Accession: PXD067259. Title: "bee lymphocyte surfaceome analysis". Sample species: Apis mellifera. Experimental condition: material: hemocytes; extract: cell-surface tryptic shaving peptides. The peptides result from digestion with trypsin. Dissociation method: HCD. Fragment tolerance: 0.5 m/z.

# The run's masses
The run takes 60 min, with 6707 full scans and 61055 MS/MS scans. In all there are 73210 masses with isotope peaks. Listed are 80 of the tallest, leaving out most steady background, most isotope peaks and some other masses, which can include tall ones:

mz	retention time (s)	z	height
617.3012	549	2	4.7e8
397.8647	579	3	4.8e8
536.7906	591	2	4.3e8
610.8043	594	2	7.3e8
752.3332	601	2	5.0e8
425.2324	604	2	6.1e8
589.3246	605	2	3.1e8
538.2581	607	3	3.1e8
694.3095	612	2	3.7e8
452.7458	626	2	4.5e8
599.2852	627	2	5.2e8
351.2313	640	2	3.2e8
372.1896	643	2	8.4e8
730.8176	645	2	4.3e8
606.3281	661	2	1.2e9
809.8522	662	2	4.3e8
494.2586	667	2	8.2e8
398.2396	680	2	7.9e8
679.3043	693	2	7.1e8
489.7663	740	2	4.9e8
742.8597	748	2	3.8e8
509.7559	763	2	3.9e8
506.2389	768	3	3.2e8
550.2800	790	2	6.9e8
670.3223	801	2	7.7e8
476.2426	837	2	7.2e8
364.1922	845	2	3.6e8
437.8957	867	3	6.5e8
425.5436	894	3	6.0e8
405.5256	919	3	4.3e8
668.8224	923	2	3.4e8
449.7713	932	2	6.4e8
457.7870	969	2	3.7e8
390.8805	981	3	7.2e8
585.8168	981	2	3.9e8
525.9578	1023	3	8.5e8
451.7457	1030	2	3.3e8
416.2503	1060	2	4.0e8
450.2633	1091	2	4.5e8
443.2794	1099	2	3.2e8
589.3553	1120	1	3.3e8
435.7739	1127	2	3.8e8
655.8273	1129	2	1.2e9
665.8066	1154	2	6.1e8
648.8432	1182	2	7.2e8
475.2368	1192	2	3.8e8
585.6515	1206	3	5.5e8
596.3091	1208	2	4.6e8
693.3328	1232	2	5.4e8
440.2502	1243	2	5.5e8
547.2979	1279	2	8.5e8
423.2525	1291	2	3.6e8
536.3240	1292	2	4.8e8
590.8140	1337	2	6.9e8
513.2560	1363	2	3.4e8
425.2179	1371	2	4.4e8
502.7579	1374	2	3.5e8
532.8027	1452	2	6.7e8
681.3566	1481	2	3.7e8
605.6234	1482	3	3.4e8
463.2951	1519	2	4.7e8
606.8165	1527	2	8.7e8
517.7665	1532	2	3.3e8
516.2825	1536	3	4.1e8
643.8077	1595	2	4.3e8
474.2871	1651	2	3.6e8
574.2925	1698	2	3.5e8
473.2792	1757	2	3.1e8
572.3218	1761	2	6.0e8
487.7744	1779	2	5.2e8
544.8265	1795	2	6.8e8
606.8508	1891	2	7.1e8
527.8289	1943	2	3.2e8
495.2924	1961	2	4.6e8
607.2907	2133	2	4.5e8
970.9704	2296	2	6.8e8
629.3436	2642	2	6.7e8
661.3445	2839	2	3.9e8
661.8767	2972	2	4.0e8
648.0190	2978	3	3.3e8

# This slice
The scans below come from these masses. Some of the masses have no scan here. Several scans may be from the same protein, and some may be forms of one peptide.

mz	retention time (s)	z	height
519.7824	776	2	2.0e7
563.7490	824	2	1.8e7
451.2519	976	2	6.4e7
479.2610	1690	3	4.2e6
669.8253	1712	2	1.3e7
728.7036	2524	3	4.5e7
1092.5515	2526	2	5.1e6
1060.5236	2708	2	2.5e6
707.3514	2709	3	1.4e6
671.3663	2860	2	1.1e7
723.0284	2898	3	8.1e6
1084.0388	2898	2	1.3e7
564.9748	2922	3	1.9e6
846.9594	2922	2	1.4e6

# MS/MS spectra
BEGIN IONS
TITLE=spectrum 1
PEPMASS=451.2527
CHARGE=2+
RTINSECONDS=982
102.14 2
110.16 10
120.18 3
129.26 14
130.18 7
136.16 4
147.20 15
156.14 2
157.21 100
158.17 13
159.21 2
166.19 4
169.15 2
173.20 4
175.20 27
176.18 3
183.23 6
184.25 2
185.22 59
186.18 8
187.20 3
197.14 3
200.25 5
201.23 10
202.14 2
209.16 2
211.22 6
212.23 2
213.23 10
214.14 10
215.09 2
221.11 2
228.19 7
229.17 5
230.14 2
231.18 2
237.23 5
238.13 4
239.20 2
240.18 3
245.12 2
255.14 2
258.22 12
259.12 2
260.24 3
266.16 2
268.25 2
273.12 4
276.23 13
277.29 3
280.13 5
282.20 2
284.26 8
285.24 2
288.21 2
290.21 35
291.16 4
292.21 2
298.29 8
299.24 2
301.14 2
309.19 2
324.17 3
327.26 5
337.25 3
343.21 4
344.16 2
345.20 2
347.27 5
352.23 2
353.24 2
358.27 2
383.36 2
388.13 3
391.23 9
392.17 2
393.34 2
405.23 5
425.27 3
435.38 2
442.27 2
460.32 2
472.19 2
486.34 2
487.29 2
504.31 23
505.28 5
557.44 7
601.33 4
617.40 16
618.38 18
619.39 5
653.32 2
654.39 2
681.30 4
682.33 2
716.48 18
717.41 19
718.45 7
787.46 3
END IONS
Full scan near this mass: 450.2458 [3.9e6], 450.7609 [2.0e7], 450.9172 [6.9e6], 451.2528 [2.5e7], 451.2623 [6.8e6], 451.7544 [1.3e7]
Marked peaks: 147.20 [y1], 276.23 [y2], 391.23 [y3], 504.31 [y4], 618.38 [y5], 717.41 [y6], 185.22 [b2], 284.26 [b3], 129.26 [y1-H2O], 258.22 [y2-H2O], 486.34 [y4-H2O], 601.33 [y5-NH3], 157.21 [a2], 392.17 [y3 isotope], 505.28 [y4 isotope], 619.39 [y5 isotope], 718.45 [y6 isotope]
Call: ALVNLDEK, 99%

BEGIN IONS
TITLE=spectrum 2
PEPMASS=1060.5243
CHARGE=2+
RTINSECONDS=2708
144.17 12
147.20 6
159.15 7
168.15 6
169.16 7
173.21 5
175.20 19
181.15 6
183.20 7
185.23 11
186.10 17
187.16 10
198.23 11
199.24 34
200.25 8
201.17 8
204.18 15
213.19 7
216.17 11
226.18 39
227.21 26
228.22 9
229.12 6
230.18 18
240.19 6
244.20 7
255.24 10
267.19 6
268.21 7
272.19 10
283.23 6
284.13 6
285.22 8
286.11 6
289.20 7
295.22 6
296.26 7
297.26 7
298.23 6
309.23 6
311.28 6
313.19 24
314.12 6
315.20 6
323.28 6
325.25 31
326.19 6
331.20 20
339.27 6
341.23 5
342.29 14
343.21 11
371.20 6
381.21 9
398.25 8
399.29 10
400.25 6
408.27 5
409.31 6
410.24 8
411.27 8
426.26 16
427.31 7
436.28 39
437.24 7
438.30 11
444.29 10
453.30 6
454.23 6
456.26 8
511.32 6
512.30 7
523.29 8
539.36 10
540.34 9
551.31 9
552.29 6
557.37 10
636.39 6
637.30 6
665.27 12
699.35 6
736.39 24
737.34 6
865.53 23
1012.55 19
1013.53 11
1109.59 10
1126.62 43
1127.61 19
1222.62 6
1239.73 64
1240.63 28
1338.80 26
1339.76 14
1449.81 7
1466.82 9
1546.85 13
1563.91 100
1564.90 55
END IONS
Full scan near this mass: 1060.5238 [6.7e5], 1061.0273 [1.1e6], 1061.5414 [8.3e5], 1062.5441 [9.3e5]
Marked peaks: 175.20 [y1], 289.20 [y2], 436.28 [y3], 551.31 [y4], 665.27 [y5], 736.39 [y6], 865.53 [y7], 1012.55 [y8], 1126.62 [y9], 1239.73 [y10], 1338.80 [y11], 1466.82 [y12], 1563.91 [y13], 342.29 [b3], 456.26 [b4], 557.37 [b5], 272.19 [y2-NH3], 1109.59 [y9-NH3], 1222.62 [y10-NH3], 1449.81 [y12-NH3], 1546.85 [y13-NH3], 438.30 [b4-H2O], 539.36 [b5-H2O], 636.39 [b6-H2O], 199.24 [a2], 437.24 [y3 isotope], 737.34 [y6 isotope], 1013.53 [y8 isotope], 1127.61 [y9 isotope], 1240.63 [y10 isotope], 1339.76 [y11 isotope], 1564.90 [y13 isotope]
Call: LLDNTPQVLNFEANDFNR, 99%

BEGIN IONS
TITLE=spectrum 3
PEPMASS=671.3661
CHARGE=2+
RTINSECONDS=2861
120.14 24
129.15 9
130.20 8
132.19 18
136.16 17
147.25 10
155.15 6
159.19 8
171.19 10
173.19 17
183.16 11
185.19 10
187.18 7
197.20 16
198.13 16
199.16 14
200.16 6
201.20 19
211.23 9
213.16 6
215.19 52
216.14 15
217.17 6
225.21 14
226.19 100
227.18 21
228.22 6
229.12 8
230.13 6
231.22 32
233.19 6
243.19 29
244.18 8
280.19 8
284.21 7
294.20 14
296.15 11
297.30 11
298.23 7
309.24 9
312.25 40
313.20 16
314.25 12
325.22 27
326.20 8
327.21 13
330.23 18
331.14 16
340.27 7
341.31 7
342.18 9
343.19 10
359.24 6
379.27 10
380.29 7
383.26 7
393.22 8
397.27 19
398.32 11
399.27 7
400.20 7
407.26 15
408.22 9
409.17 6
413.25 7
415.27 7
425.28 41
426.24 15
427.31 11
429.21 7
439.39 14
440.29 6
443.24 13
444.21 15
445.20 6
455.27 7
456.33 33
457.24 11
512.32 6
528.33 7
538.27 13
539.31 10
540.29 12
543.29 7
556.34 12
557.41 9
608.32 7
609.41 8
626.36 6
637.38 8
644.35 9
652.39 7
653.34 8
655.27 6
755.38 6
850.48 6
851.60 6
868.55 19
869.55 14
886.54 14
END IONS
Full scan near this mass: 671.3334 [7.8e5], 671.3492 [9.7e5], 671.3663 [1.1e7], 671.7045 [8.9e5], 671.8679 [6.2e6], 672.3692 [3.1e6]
Marked peaks: 132.19 [y1], 231.22 [y2], 359.24 [y3], 456.33 [y4], 557.41 [y5], 243.19 [b2], 330.23 [b3], 443.24 [b4], 556.34 [b5], 886.54 [b8], 213.16 [y2-H2O], 225.21 [b2-H2O], 312.25 [b3-H2O], 425.28 [b4-H2O], 538.27 [b5-H2O], 868.55 [b8-H2O], 215.19 [a2], 415.27 [a4], 528.33 [a5], 426.24 [b4-H2O isotope], 457.24 [y4 isotope]
Call: ELSLLDNTPQVL, 99%

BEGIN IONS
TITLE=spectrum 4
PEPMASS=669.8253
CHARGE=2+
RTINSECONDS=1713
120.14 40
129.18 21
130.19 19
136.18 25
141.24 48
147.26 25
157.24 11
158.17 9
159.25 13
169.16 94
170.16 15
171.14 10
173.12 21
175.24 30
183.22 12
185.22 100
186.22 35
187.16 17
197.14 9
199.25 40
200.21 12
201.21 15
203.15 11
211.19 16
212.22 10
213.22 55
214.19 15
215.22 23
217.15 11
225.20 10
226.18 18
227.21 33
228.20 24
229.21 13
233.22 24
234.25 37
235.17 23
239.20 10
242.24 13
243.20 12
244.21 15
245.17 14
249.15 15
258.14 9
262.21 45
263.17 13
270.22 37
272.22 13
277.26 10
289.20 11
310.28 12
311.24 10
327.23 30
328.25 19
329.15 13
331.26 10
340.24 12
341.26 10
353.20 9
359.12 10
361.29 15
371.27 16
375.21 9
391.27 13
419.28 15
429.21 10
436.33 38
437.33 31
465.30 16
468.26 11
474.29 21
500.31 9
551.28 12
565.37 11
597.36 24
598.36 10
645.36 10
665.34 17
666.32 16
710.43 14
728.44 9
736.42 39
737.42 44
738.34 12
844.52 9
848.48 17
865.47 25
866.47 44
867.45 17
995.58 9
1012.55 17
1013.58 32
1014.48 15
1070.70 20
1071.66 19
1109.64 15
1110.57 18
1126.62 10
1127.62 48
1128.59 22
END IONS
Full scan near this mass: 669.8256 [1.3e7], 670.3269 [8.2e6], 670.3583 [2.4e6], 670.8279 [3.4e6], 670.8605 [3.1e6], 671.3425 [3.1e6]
Compared with scan 2, this peptide measures about 781.40 Da lighter. The peaks in common include that scan's y2, y3, y4, y5, y6, y7, y8 and y9.
Marked peaks: 175.24 [y1], 289.20 [y2], 436.33 [y3], 551.28 [y4], 665.34 [y5], 736.42 [y6], 865.47 [y7], 1012.55 [y8], 1126.62 [y9], 213.22 [b2], 327.23 [b3], 474.29 [b4], 272.22 [y2-NH3], 419.28 [y3-NH3], 310.28 [b3-NH3], 185.22 [a2], 120.14 [immonium F]
Call: VLNFEANDFNR, 99%

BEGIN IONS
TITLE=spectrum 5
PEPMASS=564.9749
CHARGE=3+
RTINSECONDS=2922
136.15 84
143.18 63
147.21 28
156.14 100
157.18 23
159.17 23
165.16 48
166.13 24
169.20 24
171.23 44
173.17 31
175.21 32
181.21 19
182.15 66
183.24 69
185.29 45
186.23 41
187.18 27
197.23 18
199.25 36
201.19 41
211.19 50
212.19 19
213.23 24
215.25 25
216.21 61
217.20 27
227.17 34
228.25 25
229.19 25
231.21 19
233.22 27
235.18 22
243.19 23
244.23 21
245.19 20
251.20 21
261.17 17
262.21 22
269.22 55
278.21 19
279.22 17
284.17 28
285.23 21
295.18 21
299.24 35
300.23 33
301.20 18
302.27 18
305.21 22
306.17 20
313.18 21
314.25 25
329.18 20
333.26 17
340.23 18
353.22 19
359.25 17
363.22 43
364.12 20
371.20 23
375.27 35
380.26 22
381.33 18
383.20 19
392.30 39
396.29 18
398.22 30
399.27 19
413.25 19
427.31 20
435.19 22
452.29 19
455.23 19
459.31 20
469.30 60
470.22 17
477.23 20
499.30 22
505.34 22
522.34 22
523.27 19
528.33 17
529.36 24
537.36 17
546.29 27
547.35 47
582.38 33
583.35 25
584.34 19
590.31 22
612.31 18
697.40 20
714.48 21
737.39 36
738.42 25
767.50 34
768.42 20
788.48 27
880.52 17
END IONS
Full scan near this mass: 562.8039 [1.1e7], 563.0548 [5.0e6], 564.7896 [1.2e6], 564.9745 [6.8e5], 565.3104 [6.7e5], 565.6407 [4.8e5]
Marked peaks: 156.14 [y1], 269.22 [y2], 398.22 [y3], 469.30 [y4], 582.38 [y5], 767.50 [y7], 880.52 [y8], 171.23 [b2], 284.17 [b3], 455.23 [b5], 714.48 [b7], 251.20 [y2-H2O], 697.40 [b7-NH3], 143.18 [a2], 380.26 [b4-H2O or y3-H2O], 470.22 [y4 isotope], 768.42 [y7 isotope]
Call: AVLNGQMVLGQLAEIH, 99%

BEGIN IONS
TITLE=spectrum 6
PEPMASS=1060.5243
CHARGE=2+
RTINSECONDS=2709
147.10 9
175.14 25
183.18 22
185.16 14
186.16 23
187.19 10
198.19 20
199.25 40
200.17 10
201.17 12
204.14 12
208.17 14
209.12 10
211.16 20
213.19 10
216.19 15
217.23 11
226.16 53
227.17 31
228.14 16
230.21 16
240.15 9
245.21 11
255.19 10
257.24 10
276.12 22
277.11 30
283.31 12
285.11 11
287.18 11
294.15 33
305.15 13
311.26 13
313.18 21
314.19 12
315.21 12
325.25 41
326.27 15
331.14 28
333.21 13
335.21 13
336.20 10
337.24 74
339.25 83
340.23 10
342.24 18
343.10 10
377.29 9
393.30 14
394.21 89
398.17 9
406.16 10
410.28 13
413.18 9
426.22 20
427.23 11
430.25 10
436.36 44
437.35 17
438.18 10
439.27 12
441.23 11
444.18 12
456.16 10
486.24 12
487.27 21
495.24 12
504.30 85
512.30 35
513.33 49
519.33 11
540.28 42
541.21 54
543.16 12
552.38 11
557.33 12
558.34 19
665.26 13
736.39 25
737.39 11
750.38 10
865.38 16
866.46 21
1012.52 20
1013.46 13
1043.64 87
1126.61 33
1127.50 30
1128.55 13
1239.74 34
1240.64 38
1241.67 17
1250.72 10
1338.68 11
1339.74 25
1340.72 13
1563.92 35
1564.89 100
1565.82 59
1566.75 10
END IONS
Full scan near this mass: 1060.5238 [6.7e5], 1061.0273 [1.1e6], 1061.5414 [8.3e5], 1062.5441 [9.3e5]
The same precursor as scan 2 and at about the same time. The peaks in common include scan 2's y5, y6, y7, y8, y9, y10, y11 and y13.
Marked peaks: 175.14 [y1], 436.36 [y3], 665.26 [y5], 736.39 [y6], 865.38 [y7], 1012.52 [y8], 1126.61 [y9], 1239.74 [y10], 1338.68 [y11], 1563.92 [y13], 342.24 [b3], 456.16 [b4], 557.33 [b5], 439.27 [b4-NH3], 540.28 [b5-NH3], 199.25 [a2], 437.35 [y3 isotope], 737.39 [y6 isotope], 1013.46 [y8 isotope], 1127.50 [y9 isotope]
Call: LLDNTPQVLNFEANDFNR, 90%

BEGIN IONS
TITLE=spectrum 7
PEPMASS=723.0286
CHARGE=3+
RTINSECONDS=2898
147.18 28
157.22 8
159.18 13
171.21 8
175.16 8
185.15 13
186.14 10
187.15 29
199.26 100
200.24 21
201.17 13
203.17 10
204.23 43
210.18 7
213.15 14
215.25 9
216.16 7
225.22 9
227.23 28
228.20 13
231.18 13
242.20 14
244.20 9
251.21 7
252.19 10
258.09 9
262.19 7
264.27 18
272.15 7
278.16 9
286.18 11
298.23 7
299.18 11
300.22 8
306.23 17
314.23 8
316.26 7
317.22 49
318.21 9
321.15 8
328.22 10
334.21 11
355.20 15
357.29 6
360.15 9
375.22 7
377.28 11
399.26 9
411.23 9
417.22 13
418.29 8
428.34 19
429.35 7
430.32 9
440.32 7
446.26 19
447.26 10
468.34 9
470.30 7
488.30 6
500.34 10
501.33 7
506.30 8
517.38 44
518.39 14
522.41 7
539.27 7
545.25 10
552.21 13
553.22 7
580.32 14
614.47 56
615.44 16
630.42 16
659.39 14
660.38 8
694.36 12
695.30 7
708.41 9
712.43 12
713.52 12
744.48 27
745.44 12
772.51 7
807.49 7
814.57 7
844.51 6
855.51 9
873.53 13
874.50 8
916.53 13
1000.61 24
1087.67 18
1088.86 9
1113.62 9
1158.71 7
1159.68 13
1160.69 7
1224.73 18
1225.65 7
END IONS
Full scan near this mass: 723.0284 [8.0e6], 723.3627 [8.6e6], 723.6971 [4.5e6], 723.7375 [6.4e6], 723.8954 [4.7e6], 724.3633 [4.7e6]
Marked peaks: 147.18 [y1], 204.23 [y2], 317.22 [y3], 159.18 [y3++], 446.26 [y4], 517.38 [y5], 630.42 [y6], 744.48 [y7], 873.53 [y8], 500.34 [b4], 712.43 [b6], 430.32 [b7++], 916.53 [b8], 187.15 [y2-NH3], 428.34 [y4-H2O], 855.51 [y8-H2O], 355.20 [b3-NH3], 580.32 [b5-NH3], 694.36 [b6-H2O], 231.18 [a2], 299.18 [b5++ or y3-H2O], 518.39 [y5 isotope], 745.44 [y7 isotope], 874.50 [y8 isotope]
Call: [Gln->pyro-Glu]-QFLKPDFGYNTENIAELGK, 99%

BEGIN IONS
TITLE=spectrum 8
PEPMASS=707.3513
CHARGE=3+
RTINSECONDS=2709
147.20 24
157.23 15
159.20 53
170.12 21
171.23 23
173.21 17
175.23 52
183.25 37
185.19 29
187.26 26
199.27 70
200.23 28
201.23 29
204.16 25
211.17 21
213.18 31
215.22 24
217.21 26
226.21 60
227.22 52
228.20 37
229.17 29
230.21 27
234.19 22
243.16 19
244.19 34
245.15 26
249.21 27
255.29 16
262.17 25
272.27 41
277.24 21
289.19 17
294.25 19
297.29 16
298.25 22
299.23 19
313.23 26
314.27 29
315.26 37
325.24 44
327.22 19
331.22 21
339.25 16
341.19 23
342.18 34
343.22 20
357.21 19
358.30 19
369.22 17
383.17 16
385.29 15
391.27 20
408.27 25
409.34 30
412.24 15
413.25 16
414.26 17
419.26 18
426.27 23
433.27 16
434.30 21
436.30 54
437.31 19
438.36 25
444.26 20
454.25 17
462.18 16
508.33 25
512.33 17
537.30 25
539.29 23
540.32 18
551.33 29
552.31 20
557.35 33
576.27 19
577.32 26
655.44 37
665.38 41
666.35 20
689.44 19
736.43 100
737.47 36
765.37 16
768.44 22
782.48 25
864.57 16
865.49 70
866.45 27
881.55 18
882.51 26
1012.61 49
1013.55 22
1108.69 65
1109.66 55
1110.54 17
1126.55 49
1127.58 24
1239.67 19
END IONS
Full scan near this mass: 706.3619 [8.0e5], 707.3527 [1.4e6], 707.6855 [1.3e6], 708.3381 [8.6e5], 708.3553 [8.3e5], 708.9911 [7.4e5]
Same neutral mass as scan 2, in a different charge state and at about the same time. Shared peaks include scan 2's y3, y4, y5, y6, y7, y8, y9 and y10.
Marked peaks: 175.23 [y1], 289.19 [y2], 436.30 [y3], 551.33 [y4], 665.38 [y5], 736.43 [y6], 865.49 [y7], 433.27 [y7++], 1012.61 [y8], 1126.55 [y9], 1239.67 [y10], 342.18 [b3], 557.35 [b5], 881.55 [b8], 1108.69 [b10], 157.23 [y1-H2O], 419.26 [y3-NH3], 199.27 [a2], 314.27 [a3], 782.48 [b7 or y13++], 437.31 [y3 isotope], 666.35 [y5 isotope], 737.47 [y6 isotope], 866.45 [y7 isotope], 1013.55 [y8 isotope], 1109.66 [b10 isotope], 1127.58 [y9 isotope]
Call: LLDNTPQVLNFEANDFNR, 99%

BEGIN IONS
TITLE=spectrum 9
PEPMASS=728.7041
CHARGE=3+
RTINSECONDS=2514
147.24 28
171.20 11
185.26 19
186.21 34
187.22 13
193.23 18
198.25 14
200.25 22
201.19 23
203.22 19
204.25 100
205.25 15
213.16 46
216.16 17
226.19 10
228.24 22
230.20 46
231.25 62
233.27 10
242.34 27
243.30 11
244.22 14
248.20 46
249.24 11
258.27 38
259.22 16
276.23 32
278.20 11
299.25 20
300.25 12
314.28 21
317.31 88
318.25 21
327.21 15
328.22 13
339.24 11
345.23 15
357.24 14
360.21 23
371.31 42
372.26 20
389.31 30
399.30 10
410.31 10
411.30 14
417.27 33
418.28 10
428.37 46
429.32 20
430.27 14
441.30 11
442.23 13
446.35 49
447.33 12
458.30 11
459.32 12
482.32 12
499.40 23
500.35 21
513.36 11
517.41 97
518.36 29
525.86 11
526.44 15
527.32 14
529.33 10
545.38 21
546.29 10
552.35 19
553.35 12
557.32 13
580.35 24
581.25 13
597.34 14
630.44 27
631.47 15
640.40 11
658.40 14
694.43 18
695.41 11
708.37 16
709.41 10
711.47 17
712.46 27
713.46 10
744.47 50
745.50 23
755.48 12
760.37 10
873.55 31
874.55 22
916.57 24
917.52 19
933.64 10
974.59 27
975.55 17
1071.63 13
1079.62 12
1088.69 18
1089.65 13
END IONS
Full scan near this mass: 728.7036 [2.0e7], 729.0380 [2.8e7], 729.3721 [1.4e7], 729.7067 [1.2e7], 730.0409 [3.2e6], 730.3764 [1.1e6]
Compared with scan 7, this peptide measures about 17.03 Da heavier. The peaks in common include that scan's y1, y2, y3, y4, y6, y7 and y8. Moved by the same mass: that scan's b8 to 933.64.
Marked peaks: 147.24 [y1], 204.25 [y2], 317.31 [y3], 446.35 [y4], 630.44 [y6], 744.47 [y7], 873.55 [y8], 974.59 [y9], 1088.69 [y10], 276.23 [b2], 389.31 [b3], 933.64 [b8], 186.21 [y2-H2O], 299.25 [y3-H2O], 428.37 [y4-H2O], 371.31 [b3-H2O], 711.47 [b6-H2O], 916.57 [b8-NH3], 248.20 [a2], 499.40 [b4-H2O or y5-H2O], 517.41 [y5 or b4], 447.33 [y4 isotope], 745.50 [y7 isotope], 874.55 [y8 isotope], 975.55 [y9 isotope], 1089.65 [y10 isotope]
Call: QFLKPDFGYNTENIAELGK, 99%

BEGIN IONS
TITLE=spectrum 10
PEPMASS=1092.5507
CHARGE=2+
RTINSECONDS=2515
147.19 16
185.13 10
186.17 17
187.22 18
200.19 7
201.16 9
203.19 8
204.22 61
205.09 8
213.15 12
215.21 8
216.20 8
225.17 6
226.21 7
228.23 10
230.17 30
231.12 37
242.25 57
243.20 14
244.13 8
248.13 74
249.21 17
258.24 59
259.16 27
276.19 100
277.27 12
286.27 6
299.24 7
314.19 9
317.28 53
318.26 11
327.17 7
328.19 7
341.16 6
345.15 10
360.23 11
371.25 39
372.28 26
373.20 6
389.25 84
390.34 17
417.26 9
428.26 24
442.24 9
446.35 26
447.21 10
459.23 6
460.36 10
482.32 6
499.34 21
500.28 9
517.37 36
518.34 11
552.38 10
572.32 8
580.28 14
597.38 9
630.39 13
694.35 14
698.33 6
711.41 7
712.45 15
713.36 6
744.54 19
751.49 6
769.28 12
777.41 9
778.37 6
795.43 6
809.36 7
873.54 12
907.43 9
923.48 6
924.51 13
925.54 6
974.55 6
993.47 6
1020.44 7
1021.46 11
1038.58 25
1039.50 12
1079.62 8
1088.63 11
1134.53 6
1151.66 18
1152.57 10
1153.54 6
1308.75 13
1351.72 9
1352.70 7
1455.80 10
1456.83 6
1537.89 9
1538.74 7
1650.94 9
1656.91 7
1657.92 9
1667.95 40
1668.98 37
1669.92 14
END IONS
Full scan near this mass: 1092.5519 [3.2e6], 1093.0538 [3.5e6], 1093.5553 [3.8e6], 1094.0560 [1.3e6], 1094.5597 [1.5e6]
The same neutral mass as scan 9, at another charge and at about the same time. Shared peaks include that scan's y2, y3, y4, y6, y7, y8, y9 and y10.
Marked peaks: 147.19 [y1], 204.22 [y2], 317.28 [y3], 446.35 [y4], 630.39 [y6], 744.54 [y7], 873.54 [y8], 974.55 [y9], 1088.63 [y10], 1308.75 [y12], 1455.80 [y13], 1667.95 [y15], 276.19 [b2], 389.25 [b3], 186.17 [y2-H2O], 187.22 [y2-NH3], 299.24 [y3-H2O], 258.24 [b2-H2O], 371.25 [b3-H2O], 597.38 [b5-NH3], 711.41 [b6-H2O], 712.45 [b6-NH3], 1079.62 [b9-NH3], 248.13 [a2], 499.34 [b4-H2O or y5-H2O], 517.37 [y5 or b4], 390.34 [b3 isotope], 447.21 [y4 isotope], 713.36 [b6-NH3 isotope], 1456.83 [y13 isotope], 1668.98 [y15 isotope]
Call: QFLKPDFGYNTENIAELGK, 99%

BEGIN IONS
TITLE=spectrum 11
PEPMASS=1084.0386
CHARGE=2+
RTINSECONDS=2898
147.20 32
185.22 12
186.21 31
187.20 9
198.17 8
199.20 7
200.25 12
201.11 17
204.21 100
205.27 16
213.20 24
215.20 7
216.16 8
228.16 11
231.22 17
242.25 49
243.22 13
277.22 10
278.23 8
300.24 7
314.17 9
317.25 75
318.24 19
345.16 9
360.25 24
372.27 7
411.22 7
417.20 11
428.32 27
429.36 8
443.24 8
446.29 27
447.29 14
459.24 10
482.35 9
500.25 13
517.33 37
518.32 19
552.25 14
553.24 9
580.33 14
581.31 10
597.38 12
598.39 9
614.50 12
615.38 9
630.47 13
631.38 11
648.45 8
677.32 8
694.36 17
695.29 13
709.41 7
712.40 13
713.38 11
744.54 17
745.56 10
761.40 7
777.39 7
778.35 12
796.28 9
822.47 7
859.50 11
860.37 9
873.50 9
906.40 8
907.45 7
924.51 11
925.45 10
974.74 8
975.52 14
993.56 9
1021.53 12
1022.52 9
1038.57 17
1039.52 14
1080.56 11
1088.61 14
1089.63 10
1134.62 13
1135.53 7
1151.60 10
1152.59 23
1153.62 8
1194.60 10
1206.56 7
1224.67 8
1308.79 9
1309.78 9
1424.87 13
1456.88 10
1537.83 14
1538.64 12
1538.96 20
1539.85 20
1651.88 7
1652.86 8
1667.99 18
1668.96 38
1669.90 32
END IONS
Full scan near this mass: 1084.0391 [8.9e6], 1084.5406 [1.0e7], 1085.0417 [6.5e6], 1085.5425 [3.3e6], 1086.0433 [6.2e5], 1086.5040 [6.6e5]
The same neutral mass as scan 7, in a different charge state and at about the same time. Shared peaks include scan 7's y1, y2, y3, y4, y5, y6, y7 and y8.
Marked peaks: 147.20 [y1], 204.21 [y2], 317.25 [y3], 446.29 [y4], 517.33 [y5], 630.47 [y6], 744.54 [y7], 873.50 [y8], 1088.61 [y10], 1308.79 [y12], 1667.99 [y15], 372.27 [b3], 597.38 [b5], 712.40 [b6], 859.50 [b7], 1537.83 [b13], 186.21 [y2-H2O], 300.24 [y3-NH3], 428.32 [y4-H2O], 242.25 [b2-NH3], 482.35 [b4-H2O], 580.33 [b5-NH3], 694.36 [b6-H2O], 231.22 [a2], 500.25 [b4 or y5-NH3], 745.56 [y7 isotope], 1089.63 [y10 isotope], 1309.78 [y12 isotope], 1538.64 [b13 isotope]
Call: [Gln->pyro-Glu]-QFLKPDFGYNTENIAELGK, 99%

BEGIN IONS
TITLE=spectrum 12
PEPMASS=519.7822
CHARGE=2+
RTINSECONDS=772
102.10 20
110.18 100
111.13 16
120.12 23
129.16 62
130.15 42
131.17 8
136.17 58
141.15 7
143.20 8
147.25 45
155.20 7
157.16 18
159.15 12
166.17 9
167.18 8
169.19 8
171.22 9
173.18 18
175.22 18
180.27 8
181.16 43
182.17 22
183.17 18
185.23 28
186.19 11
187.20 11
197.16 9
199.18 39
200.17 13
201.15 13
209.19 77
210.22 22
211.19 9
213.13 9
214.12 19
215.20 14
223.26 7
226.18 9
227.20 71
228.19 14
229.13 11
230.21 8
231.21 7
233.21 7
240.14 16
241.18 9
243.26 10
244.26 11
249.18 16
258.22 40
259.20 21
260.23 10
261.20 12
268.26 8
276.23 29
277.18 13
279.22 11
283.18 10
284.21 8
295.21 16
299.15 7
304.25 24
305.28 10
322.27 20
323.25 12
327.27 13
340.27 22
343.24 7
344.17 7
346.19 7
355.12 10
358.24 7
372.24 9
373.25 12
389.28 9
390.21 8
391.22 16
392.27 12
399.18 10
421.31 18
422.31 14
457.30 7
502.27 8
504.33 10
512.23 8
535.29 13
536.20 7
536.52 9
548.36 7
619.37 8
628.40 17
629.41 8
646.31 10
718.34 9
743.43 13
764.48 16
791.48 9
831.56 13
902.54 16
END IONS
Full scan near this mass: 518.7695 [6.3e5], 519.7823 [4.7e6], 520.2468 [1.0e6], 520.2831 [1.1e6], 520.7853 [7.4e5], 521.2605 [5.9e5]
Against scan 1, the neutral mass is about 137.06 Da heavier. Recurring here: scan 1's y1, y2, y3 and y4. Moved by the same mass: that scan's b2 to 322.27 (b3 here), b3 to 421.31 (b4 here).
Marked peaks: 147.25 [y1], 276.23 [y2], 391.22 [y3], 504.33 [y4], 209.19 [b2], 322.27 [b3], 421.31 [b4], 535.29 [b5], 268.26 [b5++], 129.16 [y1-H2O], 258.22 [y2-H2O], 304.25 [b3-H2O], 181.16 [a2]
Call: HALVNLDEK, 99%

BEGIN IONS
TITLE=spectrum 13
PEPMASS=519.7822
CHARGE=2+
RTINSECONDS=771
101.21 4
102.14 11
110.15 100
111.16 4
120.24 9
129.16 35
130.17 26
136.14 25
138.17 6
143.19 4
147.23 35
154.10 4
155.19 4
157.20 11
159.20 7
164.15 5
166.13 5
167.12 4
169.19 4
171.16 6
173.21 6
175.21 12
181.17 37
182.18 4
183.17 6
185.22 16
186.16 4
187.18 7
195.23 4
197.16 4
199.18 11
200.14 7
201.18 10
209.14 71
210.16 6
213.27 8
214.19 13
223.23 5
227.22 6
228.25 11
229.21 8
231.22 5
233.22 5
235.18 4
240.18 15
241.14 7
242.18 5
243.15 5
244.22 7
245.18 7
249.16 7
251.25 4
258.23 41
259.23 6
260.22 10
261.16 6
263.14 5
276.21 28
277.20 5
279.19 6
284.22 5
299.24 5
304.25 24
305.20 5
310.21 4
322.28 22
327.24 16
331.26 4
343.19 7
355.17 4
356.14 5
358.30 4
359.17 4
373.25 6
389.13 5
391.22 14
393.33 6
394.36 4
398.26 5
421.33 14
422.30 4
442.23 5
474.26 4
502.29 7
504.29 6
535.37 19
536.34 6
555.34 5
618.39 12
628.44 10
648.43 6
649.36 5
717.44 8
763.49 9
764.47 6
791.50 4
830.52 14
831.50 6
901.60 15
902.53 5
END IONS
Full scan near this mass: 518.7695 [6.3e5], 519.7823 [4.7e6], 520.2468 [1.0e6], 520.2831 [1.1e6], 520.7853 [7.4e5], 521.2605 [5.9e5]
Same precursor as scan 12 and at about the same time. Shared peaks include that scan's b2, b3, b4, b5, y1, y2, y3 and y4.
Marked peaks: 147.23 [y1], 276.21 [y2], 391.22 [y3], 504.29 [y4], 618.39 [y5], 717.44 [y6], 830.52 [y7], 901.60 [y8], 209.14 [b2], 322.28 [b3], 421.33 [b4], 535.37 [b5], 648.43 [b6], 763.49 [b7], 129.16 [y1-H2O], 258.23 [y2-H2O], 304.25 [b3-H2O], 181.17 [a2], 422.30 [b4 isotope], 536.34 [b5 isotope], 764.47 [b7 isotope], 831.50 [y7 isotope], 902.53 [y8 isotope]
Call: HALVNLDEK, 99%

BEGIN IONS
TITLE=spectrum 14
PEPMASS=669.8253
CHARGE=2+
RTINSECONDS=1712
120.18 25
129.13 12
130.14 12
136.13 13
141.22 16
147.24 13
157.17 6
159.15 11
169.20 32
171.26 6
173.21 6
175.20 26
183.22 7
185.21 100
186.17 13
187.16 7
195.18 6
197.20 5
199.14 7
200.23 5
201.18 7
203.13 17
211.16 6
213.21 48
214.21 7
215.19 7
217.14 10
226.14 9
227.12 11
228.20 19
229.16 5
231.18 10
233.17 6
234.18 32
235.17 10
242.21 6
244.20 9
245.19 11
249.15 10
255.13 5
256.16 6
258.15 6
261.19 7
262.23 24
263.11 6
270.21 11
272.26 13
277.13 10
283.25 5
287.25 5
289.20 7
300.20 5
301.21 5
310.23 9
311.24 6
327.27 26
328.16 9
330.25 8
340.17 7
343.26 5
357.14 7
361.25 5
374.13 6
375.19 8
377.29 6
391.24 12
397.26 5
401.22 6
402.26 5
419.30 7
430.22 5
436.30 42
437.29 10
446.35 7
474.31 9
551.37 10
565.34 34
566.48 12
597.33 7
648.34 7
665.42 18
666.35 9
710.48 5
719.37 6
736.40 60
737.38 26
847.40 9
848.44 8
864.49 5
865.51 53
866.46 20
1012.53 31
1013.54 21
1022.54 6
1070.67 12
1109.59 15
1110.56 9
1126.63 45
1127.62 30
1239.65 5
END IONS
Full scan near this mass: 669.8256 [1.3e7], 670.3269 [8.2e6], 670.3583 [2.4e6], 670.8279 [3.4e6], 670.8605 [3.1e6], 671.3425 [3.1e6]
Same precursor as scan 4 and at about the same time. Recurring here: scan 4's y2, y3, y4, y5, y6, y7, y8 and y9.
Marked peaks: 175.20 [y1], 289.20 [y2], 436.30 [y3], 551.37 [y4], 665.42 [y5], 736.40 [y6], 865.51 [y7], 1012.53 [y8], 1126.63 [y9], 1239.65 [y10], 213.21 [b2], 327.27 [b3], 474.31 [b4], 157.17 [y1-H2O], 272.26 [y2-NH3], 419.30 [y3-NH3], 648.34 [y5-NH3], 719.37 [y6-NH3], 847.40 [y7-H2O], 195.18 [b2-H2O], 310.23 [b3-NH3], 185.21 [a2], 446.35 [a4], 1022.54 [a9], 120.18 [immonium F], 437.29 [y3 isotope], 666.35 [y5 isotope], 737.38 [y6 isotope], 866.46 [y7 isotope], 1013.54 [y8 isotope], 1127.62 [y9 isotope]
Call: VLNFEANDFNR, 99%

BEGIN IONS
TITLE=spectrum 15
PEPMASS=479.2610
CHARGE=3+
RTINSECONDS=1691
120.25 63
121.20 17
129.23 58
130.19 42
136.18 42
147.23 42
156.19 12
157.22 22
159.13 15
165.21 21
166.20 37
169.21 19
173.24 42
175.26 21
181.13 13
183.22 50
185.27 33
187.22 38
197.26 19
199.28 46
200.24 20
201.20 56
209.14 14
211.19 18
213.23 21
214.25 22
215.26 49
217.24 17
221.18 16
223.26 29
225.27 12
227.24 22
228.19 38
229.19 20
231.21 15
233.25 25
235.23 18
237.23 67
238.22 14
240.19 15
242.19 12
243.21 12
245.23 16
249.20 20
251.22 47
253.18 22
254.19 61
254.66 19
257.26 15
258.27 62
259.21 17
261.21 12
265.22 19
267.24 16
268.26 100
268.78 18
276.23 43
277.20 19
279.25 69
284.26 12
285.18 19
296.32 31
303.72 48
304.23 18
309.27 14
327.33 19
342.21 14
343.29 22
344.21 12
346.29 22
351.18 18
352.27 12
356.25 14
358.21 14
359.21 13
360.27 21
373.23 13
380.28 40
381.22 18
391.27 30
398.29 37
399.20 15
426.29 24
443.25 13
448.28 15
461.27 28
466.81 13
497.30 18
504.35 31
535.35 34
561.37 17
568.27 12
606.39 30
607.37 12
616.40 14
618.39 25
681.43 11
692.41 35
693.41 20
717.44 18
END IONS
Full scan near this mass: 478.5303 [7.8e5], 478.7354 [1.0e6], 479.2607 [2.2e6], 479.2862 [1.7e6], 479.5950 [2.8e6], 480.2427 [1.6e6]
Compared with scan 12, the neutral mass is about 397.21 Da heavier. Recurring here: scan 12's y1, y2, y3 and y4. Shifted by that mass, divided by the ion's charge: scan 12's b2 to 606.39 (b5 here), b5++ to 466.81 (b8++ here).
Marked peaks: 147.23 [y1], 276.23 [y2], 391.27 [y3], 504.35 [y4], 618.39 [y5], 717.44 [y6], 251.22 [b2], 398.29 [b3], 535.35 [b4], 268.26 [b4++], 606.39 [b5], 303.72 [b5++], 360.27 [b6++], 466.81 [b8++], 373.23 [y3-H2O], 233.25 [b2-H2O], 380.28 [b3-H2O], 223.26 [a2], 120.25 [immonium F], 607.37 [b5 isotope]
Call: HLFHALVNLDEK, 99%

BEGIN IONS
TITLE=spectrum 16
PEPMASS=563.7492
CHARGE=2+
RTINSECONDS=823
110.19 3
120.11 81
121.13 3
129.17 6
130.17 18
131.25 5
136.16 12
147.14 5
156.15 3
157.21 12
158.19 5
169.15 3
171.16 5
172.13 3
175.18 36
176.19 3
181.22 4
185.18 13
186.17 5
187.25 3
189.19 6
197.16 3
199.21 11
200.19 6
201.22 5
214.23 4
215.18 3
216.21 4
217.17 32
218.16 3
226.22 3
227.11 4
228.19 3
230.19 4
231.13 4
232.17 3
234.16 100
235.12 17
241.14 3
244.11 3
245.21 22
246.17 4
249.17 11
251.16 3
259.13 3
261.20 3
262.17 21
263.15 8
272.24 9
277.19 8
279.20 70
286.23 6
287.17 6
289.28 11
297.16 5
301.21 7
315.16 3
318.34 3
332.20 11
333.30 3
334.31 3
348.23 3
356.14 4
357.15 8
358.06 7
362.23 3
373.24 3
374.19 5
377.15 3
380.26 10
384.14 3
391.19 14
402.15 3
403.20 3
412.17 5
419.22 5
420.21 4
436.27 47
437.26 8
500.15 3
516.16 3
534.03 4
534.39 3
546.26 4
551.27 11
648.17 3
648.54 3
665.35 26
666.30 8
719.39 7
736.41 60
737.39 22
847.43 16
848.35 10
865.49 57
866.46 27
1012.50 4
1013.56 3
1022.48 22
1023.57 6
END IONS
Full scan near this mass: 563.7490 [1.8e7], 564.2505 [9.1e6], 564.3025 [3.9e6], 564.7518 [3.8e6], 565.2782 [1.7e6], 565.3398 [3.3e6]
Compared with scan 4, this peptide measures about 212.15 Da lighter. The peaks in common include that scan's y1, y2, y3, y4, y5, y6, y7 and y8. Moved by the same mass: scan 4's b4 to 262.17 (b2 here).
Marked peaks: 175.18 [y1], 289.28 [y2], 436.27 [y3], 551.27 [y4], 665.35 [y5], 736.41 [y6], 865.49 [y7], 1012.50 [y8], 262.17 [b2], 391.19 [b3], 157.21 [y1-H2O], 272.24 [y2-NH3], 419.22 [y3-NH3], 719.39 [y6-NH3], 847.43 [y7-H2O], 244.11 [b2-H2O], 245.21 [b2-NH3], 373.24 [b3-H2O], 374.19 [b3-NH3], 234.16 [a2], 120.11 [immonium F], 437.26 [y3 isotope], 666.30 [y5 isotope], 737.39 [y6 isotope], 866.46 [y7 isotope], 1013.56 [y8 isotope]
Call: NFEANDFNR, 99%

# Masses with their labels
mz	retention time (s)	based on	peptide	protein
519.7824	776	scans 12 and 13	HALVNLDEK	Apolipophorins (A0A7M7SQ18)
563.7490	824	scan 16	NFEANDFNR	Apolipophorins (A0A7M7SQ18)
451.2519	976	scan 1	ALVNLDEK	Apolipophorins (A0A7M7SQ18)
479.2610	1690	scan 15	HLFHALVNLDEK	Apolipophorins (A0A7M7SQ18)
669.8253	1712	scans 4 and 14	VLNFEANDFNR	Apolipophorins (A0A7M7SQ18)
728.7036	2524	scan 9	QFLKPDFGYNTENIAELGK	Apolipophorins (A0A7M7SQ18)
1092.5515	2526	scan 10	QFLKPDFGYNTENIAELGK	Apolipophorins (A0A7M7SQ18)
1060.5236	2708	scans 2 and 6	LLDNTPQVLNFEANDFNR	Apolipophorins (A0A7M7SQ18)
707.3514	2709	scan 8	LLDNTPQVLNFEANDFNR	Apolipophorins (A0A7M7SQ18)
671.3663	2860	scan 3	ELSLLDNTPQVL	Apolipophorins (A0A7M7SQ18)
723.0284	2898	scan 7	[Gln->pyro-Glu]-QFLKPDFGYNTENIAELGK	Apolipophorins (A0A7M7SQ18)
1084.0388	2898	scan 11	[Gln->pyro-Glu]-QFLKPDFGYNTENIAELGK	Apolipophorins (A0A7M7SQ18)
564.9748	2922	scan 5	AVLNGQMVLGQLAEIH	Apolipophorins (A0A7M7SQ18)
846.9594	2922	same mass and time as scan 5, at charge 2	AVLNGQMVLGQLAEIH	Apolipophorins (A0A7M7SQ18)

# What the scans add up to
- Scans 1, 2, 3, 4, 5, 6, 7, 8, 9, 10, 11, 12, 13, 14, 15 and 16: 9 peptides of Apolipophorins (LOC408961, A0A7M7SQ18). These scans cover residues 2353-2373, 2388-2403 and 2414-2444 of its 3382 residues.